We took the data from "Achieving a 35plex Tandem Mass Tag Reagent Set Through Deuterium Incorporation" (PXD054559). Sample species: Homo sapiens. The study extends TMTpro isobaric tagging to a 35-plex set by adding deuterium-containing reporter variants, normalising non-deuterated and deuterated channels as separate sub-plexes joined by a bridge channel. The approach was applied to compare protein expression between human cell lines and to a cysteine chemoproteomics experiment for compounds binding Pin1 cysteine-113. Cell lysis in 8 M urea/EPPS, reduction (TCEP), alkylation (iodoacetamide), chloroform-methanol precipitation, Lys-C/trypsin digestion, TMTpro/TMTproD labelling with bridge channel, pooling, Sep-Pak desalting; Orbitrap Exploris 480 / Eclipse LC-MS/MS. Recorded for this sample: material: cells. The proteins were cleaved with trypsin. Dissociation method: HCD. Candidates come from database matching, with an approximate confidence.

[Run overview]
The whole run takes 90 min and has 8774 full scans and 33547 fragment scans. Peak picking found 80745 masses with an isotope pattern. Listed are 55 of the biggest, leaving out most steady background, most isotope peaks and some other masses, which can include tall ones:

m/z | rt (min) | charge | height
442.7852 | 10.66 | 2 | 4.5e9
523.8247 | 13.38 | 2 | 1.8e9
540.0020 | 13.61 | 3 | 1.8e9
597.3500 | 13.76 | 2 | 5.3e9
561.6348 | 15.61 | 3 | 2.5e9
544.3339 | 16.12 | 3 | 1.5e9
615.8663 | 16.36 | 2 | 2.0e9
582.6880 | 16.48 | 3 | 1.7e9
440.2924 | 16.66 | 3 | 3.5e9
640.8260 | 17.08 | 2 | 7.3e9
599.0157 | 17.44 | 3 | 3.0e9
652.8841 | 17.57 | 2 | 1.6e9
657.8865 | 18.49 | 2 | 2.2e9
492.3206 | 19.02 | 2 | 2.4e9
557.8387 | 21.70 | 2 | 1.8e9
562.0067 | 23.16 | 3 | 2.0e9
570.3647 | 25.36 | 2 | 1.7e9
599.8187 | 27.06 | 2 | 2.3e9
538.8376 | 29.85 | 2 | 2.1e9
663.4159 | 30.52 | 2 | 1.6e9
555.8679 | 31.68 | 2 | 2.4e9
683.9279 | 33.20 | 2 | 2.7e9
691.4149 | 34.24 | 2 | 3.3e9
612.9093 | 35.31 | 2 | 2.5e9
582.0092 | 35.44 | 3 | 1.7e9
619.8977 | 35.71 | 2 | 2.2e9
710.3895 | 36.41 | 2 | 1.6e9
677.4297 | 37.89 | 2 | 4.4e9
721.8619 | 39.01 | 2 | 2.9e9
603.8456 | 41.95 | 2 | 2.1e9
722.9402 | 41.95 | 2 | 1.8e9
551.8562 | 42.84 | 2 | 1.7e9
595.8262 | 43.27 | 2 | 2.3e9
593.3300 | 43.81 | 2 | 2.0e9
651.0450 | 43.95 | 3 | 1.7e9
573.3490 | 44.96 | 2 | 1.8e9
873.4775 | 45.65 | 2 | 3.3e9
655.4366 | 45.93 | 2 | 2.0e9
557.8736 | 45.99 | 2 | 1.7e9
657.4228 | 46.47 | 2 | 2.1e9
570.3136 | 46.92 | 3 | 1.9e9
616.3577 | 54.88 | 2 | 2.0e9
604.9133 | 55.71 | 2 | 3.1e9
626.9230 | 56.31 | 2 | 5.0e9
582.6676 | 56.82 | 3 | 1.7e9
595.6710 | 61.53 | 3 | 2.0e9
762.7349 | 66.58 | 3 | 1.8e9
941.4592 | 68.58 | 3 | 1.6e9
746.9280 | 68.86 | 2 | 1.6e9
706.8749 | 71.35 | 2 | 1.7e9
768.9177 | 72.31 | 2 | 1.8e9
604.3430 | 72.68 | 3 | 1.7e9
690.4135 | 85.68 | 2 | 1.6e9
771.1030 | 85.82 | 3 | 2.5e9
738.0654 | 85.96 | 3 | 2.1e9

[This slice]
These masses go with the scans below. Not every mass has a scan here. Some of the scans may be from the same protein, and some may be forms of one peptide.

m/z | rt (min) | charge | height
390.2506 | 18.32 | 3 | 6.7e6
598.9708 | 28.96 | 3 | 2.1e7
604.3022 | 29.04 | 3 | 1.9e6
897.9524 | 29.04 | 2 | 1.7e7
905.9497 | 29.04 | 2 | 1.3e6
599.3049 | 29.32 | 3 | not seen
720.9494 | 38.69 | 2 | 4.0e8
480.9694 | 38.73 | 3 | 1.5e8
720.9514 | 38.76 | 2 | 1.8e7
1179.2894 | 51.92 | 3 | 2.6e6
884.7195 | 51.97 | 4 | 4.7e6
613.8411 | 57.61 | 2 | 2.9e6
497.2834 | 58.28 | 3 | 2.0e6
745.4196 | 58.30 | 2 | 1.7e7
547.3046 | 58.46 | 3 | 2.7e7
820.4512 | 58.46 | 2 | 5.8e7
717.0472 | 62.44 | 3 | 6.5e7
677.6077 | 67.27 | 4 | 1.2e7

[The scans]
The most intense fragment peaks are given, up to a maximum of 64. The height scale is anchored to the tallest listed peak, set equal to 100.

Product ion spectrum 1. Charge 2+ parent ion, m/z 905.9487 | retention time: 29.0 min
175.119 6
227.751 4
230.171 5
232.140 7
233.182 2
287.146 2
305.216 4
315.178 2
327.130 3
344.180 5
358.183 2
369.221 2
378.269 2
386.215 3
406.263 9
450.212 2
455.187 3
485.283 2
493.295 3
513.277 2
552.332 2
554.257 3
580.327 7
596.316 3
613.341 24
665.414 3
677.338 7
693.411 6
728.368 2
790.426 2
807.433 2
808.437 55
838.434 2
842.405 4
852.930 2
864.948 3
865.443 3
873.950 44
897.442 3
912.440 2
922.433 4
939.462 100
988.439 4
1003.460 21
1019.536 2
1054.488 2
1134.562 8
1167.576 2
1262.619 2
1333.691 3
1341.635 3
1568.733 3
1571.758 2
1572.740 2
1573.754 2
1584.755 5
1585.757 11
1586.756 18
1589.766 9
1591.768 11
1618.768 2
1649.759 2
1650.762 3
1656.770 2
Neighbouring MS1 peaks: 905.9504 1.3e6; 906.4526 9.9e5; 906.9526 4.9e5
Rank 1: (tmtpro)-TSSLDPNDQVAM(ox)GR
Reliability: 99%
Peak assignments: 939.462 y_9-CH4SO, 808.437 b_5, 873.950 precursor-CH4SO(2+), 613.341 y_6-CH4SO, 1003.460 y_9, 406.263 b_1, 1134.562 b_8, 677.338 y_6, 580.327 b_3, 232.140 y_2, 175.119 y_1, 693.411 b_4, 305.216 tag ion, 327.130 int DPN, 554.257 int PNDQV, 1341.635 y_13-CH4SO, 493.295 b_2, 455.187 int PNDQ, 386.215 y_4-CH4SO, 665.414 a_4, 897.442 precursor-NH3(2+), 378.269 a_1, 728.368 y_7-CH4SO, 315.178 y_3-CH4SO, 790.426 b_5-H2O, 1054.488 y_10-CH4SO, 1167.576 y_11-CH4SO, 552.332 a_3, 485.283 y_5-CH4SO, 1618.768 b_13-H2O, 1019.536 b_7, 450.212 y_4, 1262.619 b_9

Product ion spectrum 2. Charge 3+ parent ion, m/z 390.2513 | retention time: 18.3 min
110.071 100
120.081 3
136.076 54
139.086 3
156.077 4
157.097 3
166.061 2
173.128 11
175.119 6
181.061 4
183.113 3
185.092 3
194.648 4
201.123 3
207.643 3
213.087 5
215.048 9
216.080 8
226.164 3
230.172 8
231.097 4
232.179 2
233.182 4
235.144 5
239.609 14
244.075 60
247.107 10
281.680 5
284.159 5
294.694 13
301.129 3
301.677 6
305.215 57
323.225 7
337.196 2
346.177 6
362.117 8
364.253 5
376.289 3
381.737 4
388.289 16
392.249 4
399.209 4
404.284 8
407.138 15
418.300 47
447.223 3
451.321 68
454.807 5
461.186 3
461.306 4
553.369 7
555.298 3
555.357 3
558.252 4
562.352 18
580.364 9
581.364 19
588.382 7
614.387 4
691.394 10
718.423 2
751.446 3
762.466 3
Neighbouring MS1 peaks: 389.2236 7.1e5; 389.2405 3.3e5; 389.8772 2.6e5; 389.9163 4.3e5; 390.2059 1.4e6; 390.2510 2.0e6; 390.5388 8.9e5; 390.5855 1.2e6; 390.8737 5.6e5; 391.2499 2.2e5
Rank 1: (tmtpro)-LSPVPVPR
Reliability: 70%
Peak assignments: 305.215 tag ion, 418.300 b_1, 175.119 y_1, 751.446 y_7

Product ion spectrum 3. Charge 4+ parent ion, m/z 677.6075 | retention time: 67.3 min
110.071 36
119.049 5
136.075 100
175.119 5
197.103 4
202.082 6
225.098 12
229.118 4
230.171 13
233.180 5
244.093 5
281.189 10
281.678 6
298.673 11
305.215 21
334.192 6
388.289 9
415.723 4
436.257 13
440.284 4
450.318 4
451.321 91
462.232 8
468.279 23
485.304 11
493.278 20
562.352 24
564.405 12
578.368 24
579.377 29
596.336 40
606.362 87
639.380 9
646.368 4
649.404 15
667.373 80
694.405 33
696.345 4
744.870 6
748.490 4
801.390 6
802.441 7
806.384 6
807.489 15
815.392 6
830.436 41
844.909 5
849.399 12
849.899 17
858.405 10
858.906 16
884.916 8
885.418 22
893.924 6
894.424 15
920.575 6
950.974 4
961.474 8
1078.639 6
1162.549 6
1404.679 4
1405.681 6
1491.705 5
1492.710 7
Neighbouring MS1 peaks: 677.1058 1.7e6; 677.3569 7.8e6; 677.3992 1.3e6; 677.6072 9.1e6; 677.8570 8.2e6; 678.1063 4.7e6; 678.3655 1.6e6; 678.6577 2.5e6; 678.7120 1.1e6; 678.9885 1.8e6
Rank 1: (tmtpro)-YQAYMSNLESHSAILDQK(tmtpro) at M+1
Reliability: 99%
Peak assignments: 136.075 imm(Y), 451.321 y_1, 667.373 b_3, 830.436 b_4, 596.336 b_2, 110.071 imm(H), 694.405 y_3, 579.377 y_2, 562.352 y_2-NH3, 468.279 b_1, 885.418 b_13-NH3(2+), 305.215 tag ion, 849.899 b_12-NH3(2+), 858.906 b_12(2+) 13C, 807.489 y_4, 894.424 b_13(2+) 13C, 849.399 b_12-H2O(2+), 225.098 int SH, 858.405 b_12(2+), 639.380 a_3, 884.916 b_13-H2O(2+), 961.474 b_5, 802.441 a_4, 1492.710 b_10 13C, 1078.639 y_7, 1405.681 b_9 13C, 920.575 y_5, 202.082 int SN, 893.924 b_13(2+), 281.678 y_2-NH3(2+), 1162.549 b_7, 244.093 int DQ, 1491.705 b_10, 229.118 int LD, 1404.679 b_9, 440.284 a_1, 197.103 int SH-CO

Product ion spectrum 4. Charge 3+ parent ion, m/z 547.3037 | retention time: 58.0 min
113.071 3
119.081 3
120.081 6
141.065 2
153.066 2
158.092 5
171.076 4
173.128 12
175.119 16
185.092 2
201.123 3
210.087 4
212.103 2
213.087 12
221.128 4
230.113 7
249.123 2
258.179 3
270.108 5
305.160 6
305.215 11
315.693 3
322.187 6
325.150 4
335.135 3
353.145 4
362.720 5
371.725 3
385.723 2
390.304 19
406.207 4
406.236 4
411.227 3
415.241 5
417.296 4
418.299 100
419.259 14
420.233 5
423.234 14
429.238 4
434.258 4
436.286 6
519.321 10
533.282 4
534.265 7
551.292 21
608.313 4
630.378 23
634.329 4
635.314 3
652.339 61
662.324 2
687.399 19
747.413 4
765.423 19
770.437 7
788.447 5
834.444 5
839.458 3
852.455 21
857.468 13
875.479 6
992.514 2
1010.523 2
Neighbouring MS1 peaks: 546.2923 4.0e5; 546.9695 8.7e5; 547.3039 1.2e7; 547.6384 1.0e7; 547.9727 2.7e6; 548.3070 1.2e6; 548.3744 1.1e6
Rank 1: (tmtpro)-LPDGTSLTQTFR
Reliability: 99%
Peak assignments: 418.299 b_1, 652.339 y_5, 630.378 b_3, 852.455 y_7, 551.292 y_4, 687.399 b_4, 765.423 y_6, 390.304 a_1, 175.119 y_1, 423.234 y_3, 857.468 b_6-H2O, 173.128 int SL-CO, 213.087 int PD, 305.215 tag ion, 770.437 b_5-H2O, 230.113 int TQ, 534.265 y_4-NH3, 322.187 y_2, 120.081 imm(F), 875.479 b_6, 305.160 y_2-NH3, 834.444 y_7-H2O, 158.092 y_1-NH3, 270.108 int PDG, 788.447 b_5, 406.207 y_3-NH3, 634.329 y_5-H2O, 533.282 y_4-H2O, 747.413 y_6-H2O, 221.128 int TF-CO, 635.314 y_5-NH3, 201.123 int SL, 992.514 y_9-H2O, 185.092 int PD-CO, 1010.523 y_9, 249.123 int TF, 212.103 int TQ-H2O

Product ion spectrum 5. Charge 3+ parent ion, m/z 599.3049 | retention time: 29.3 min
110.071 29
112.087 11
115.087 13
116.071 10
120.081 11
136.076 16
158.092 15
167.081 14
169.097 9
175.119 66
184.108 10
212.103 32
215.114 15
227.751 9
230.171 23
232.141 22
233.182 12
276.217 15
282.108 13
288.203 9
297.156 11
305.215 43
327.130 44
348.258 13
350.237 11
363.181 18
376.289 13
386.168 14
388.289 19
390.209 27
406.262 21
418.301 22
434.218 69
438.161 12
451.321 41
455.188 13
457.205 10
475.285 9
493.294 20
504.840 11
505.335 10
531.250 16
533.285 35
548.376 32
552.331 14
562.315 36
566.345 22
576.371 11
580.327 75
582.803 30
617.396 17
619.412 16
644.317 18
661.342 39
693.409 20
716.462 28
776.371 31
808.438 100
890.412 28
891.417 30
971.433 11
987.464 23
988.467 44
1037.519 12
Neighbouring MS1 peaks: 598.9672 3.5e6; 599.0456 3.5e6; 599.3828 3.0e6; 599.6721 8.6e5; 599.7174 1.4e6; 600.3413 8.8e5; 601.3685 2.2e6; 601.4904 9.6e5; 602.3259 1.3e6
Rank 1: (tmtpro)-TSSLDPNDQVAMGR at M+1
Reliability: 99%
Peak assignments: 808.438 b_5, 580.327 b_3, 434.218 y_4, 175.119 y_1, 988.467 y_9 13C, 327.130 int DPN, 305.215 tag ion, 661.342 y_6, 562.315 b_3-H2O, 533.285 y_5, 212.103 int PN, 776.371 y_7, 891.417 y_8 13C, 890.412 y_8, 987.464 y_9, 232.141 y_2, 406.262 b_1, 493.294 b_2, 693.409 b_4, 363.181 y_3, 644.317 y_6-NH3, 158.092 y_1-NH3, 215.114 y_2-NH3, 552.331 a_3, 455.188 int PNDQ, 112.087 imm(R-NH3), 457.205 int NDQV, 184.108 int PN-CO, 475.285 b_2-H2O

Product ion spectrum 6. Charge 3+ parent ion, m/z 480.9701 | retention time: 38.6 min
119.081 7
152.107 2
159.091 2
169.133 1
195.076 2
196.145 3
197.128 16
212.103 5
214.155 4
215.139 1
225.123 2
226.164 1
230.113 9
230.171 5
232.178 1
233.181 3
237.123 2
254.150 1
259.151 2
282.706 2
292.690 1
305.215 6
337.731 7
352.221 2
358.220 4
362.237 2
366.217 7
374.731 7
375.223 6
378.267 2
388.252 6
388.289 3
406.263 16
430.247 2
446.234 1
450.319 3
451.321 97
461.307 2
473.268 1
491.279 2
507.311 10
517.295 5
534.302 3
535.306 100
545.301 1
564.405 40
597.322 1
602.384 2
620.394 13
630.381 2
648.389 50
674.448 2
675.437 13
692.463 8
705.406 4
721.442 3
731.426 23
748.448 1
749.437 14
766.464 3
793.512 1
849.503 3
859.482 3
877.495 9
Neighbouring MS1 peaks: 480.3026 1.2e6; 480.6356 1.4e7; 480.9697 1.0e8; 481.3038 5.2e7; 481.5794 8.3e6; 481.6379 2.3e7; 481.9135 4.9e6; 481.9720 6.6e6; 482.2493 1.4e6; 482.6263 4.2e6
Rank 1: (tmtpro)-TELTQIK(tmtpro)
Reliability: 99%
Peak assignments: 535.306 b_2, 451.321 y_1, 648.389 b_3, 564.405 y_2, 731.426 b_4-H2O, 197.128 int LT-H2O, 406.263 b_1, 749.437 b_4, 675.437 y_3-NH3, 620.394 a_3, 507.311 a_2, 877.495 b_5, 230.113 int TQ, 692.463 y_3, 305.215 tag ion, 388.252 y_4-H2O(2+), 517.295 b_2-H2O, 212.103 int TQ-H2O, 859.482 b_5-H2O, 721.442 a_4, 849.503 a_5, 630.381 b_3-H2O, 378.267 a_1, 674.448 y_3-H2O, 282.706 y_2(2+), 226.164 y_1(2+), 215.139 int LT, 793.512 y_4

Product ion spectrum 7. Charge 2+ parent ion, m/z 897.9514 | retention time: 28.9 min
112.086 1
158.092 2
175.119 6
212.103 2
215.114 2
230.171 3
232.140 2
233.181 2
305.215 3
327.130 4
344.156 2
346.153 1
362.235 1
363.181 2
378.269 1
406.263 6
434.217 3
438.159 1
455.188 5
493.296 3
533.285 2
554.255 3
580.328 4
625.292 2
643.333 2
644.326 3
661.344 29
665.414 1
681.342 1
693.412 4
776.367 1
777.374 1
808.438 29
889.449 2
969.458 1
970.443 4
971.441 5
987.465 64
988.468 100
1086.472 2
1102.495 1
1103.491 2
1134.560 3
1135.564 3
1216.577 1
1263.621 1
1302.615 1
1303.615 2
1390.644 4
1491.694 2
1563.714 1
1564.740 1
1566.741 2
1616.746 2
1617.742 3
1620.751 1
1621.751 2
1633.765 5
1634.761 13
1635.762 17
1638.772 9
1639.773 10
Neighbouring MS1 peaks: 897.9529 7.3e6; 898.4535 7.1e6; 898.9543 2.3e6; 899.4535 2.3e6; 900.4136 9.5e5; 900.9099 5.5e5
Against scan 1, the neutral mass is about 15.99 Da lighter. The peaks in common include that scan's b_1, b_2, b_3, b_4, b_5, b_8, y_1 and y_2. Shifted by that mass: scan 1's y_4 to 434.217, y_6 to 661.344, y_9 to 987.465.
Rank 1: (tmtpro)-TSSLDPNDQVAMGR
Reliability: 99%
Peak assignments: 987.465 y_9, 808.438 b_5, 661.344 y_6, 406.263 b_1, 175.119 y_1, 971.441 y_9-NH3 13C, 455.188 int PNDQ, 970.443 y_9-NH3, 693.412 b_4, 327.130 int DPN, 580.328 b_3, 644.326 y_6-NH3, 1135.564 b_8 13C, 434.217 y_4, 305.215 tag ion, 554.255 int PNDQV, 1134.560 b_8, 493.296 b_2, 232.140 y_2, 363.181 y_3, 215.114 y_2-NH3, 533.285 y_5, 889.449 precursor-NH3(2+), 625.292 int PNDQVA, 212.103 int PN, 158.092 y_1-NH3, 346.153 y_3-NH3, 378.269 a_1, 776.367 y_7, 969.458 y_9-H2O, 1102.495 y_10, 665.414 a_4, 112.086 imm(R-NH3), 1302.615 y_12

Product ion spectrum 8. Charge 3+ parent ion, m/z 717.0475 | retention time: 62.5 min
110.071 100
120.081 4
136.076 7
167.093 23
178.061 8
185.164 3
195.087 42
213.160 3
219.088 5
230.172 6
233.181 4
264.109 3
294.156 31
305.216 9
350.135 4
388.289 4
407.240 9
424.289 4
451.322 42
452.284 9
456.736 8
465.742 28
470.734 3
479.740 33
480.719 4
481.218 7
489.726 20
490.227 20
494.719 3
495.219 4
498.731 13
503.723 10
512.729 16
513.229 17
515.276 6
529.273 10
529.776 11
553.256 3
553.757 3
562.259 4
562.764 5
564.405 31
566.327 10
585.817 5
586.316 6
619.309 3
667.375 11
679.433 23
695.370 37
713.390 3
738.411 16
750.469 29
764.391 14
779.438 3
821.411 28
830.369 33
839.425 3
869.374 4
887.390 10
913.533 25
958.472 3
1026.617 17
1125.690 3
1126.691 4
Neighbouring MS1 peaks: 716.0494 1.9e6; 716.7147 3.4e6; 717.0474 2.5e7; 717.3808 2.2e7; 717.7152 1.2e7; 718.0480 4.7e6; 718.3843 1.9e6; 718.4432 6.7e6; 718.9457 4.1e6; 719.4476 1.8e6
Rank 1: no confident match

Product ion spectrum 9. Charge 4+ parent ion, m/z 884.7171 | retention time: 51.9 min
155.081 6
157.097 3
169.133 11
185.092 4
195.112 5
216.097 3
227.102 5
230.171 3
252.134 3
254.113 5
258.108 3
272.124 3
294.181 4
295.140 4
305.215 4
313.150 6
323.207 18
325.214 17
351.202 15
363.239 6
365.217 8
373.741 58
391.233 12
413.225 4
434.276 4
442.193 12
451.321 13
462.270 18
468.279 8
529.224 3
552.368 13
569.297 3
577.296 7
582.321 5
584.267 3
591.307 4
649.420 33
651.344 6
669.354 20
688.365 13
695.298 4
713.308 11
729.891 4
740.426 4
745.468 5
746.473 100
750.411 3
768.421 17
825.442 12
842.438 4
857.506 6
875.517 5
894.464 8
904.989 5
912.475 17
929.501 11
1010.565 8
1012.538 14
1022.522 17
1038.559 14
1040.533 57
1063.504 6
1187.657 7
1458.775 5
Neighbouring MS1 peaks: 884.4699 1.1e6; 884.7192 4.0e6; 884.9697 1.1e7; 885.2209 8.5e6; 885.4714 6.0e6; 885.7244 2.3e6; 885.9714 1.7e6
Rank 1: (tmtpro)-YGGSVGSQPPPVAPEPGPVPSSPSQEPPTK(tmtpro)
Reliability: 99%
Peak assignments: 746.473 y_4, 373.741 y_4(2+), 1040.533 b_8, 649.420 y_3, 669.354 b_4, 462.270 int PPPVA, 325.214 y_3(2+), 1022.522 b_8-H2O, 768.421 b_5, 912.475 b_7, 351.202 int PGPV, 1012.538 a_8, 451.321 y_1, 552.368 y_2, 391.233 int PPPV, 825.442 b_6, 442.193 int PSQE, 894.464 b_7-H2O, 468.279 b_1, 365.217 int PPVA, 1187.657 y_8, 577.296 int PEPGPV, 857.506 y_5-H2O, 313.150 int SQP, 155.081 int PG, 651.344 b_4-H2O, 195.112 int PP, 254.113 int PSS-H2O, 904.989 y_15(2+), 1458.775 y_11, 875.517 y_5, 227.102 int PE, 582.321 b_3, 740.426 a_5, 295.140 int SQP-H2O, 294.181 int PPV, 729.891 y_11(2+), 305.215 tag ion, 185.092 int PS, 272.124 int PSS, 216.097 int SQ, 258.108 int QE, 157.097 int VG, 252.134 int PGP, 750.411 b_5-H2O, 584.267 int PSSPSQ

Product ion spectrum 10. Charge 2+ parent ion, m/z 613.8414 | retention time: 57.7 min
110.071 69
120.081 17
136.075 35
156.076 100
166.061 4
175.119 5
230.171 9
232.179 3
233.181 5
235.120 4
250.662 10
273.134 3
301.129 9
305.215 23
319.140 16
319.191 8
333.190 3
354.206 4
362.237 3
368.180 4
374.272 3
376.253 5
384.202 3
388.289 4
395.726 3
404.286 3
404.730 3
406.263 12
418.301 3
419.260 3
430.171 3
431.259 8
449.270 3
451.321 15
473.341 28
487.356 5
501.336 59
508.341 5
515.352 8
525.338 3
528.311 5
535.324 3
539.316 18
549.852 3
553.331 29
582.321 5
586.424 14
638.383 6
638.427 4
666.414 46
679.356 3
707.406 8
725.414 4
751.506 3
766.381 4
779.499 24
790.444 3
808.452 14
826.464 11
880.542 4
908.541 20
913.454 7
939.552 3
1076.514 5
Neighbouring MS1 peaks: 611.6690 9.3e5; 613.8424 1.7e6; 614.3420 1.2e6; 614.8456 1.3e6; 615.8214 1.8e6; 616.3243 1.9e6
Rank 1: (tmtpro)-TFLLEYH
Reliability: 98%
Peak assignments: 156.076 y_1, 110.071 imm(H), 666.414 b_3, 136.075 imm(Y), 553.331 b_2, 779.499 b_4, 305.215 tag ion, 908.541 b_5, 120.081 imm(F), 319.140 y_2, 406.263 b_1, 301.129 y_2-H2O, 880.542 a_5, 525.338 a_2, 430.171 y_3-H2O, 751.506 a_4, 535.324 b_2-H2O

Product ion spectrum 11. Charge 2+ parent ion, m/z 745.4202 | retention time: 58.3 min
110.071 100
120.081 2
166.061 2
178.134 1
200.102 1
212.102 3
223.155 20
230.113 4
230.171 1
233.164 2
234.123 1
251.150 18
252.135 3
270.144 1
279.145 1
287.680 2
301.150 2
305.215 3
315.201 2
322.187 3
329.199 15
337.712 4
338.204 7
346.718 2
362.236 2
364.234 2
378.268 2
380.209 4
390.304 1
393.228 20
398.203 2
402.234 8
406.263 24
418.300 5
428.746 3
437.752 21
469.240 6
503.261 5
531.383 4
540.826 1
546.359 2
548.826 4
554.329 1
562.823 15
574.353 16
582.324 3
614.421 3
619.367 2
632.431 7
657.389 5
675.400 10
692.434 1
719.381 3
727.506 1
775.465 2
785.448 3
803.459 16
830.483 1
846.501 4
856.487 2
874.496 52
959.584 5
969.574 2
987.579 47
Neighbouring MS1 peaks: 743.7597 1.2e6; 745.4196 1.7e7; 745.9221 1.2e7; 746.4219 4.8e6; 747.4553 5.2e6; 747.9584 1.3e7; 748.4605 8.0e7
Rank 1: (tmtpro)-TPATQAIHIFS
Reliability: 99%
Peak assignments: 110.071 imm(H), 874.496 b_6, 987.579 b_7, 406.263 b_1, 223.155 int IH-CO, 251.150 int IH, 574.353 b_3, 803.459 b_5, 562.823 b_8(2+), 675.400 b_4, 469.240 int PATQA, 503.261 y_4, 959.584 a_7, 657.389 b_4-H2O, 846.501 a_6, 230.113 int TQ, 212.102 int TQ-H2O, 582.324 int PATQAI, 305.215 tag ion, 322.187 int AIH, 785.448 b_5-H2O, 252.135 int PAT-H2O, 398.203 int PATQ, 301.150 int ATQ, 378.268 a_1, 775.465 a_5, 120.081 imm(F), 364.234 int IHI, 856.487 b_6-H2O, 546.359 a_3, 969.574 b_7-H2O, 619.367 b_9(2+), 270.144 int PAT, 200.102 int QA

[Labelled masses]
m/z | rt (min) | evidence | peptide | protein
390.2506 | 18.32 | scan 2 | (tmtpro)-LSPVPVPR (uncertain) | RALY, if the peptide is right
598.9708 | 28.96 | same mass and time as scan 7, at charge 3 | (tmtpro)-TSSLDPNDQVAMGR | AATF
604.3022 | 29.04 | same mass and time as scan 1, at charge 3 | (tmtpro)-TSSLDPNDQVAM(ox)GR | AATF
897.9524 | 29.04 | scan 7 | (tmtpro)-TSSLDPNDQVAMGR | AATF
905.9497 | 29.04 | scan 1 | (tmtpro)-TSSLDPNDQVAM(ox)GR | AATF
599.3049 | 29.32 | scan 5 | (tmtpro)-TSSLDPNDQVAMGR at M+1 | AATF
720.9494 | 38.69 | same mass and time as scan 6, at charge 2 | (tmtpro)-TELTQIK(tmtpro) | RALY
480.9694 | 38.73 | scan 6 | (tmtpro)-TELTQIK(tmtpro) | RALY
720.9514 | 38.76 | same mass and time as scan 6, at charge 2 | (tmtpro)-TELTQIK(tmtpro) | RALY
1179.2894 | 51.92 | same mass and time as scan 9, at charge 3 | (tmtpro)-YGGSVGSQPPPVAPEPGPVPSSPSQEPPTK(tmtpro) | UBXN1
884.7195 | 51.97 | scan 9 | (tmtpro)-YGGSVGSQPPPVAPEPGPVPSSPSQEPPTK(tmtpro) | UBXN1
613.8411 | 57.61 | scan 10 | (tmtpro)-TFLLEYH | SNX6 (or a close relative)
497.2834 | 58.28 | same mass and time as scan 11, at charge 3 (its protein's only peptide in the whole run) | (tmtpro)-TPATQAIHIFS | MEX3D (rests on one peptide)
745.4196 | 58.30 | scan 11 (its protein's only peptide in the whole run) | (tmtpro)-TPATQAIHIFS | MEX3D (rests on one peptide)
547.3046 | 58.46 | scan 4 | (tmtpro)-LPDGTSLTQTFR | UBXN1
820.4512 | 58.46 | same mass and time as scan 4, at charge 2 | (tmtpro)-LPDGTSLTQTFR | UBXN1
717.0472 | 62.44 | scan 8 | unknown | -
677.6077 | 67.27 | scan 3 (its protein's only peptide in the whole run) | (tmtpro)-YQAYMSNLESHSAILDQK(tmtpro) at M+1 | NDC80 (rests on one peptide)

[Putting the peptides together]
- Scans 4 and 9: 2 peptides of UBX domain-containing protein 1 (UBXN1, Q04323). These scans cover residues 179-208 and 220-231 of its 297 residues.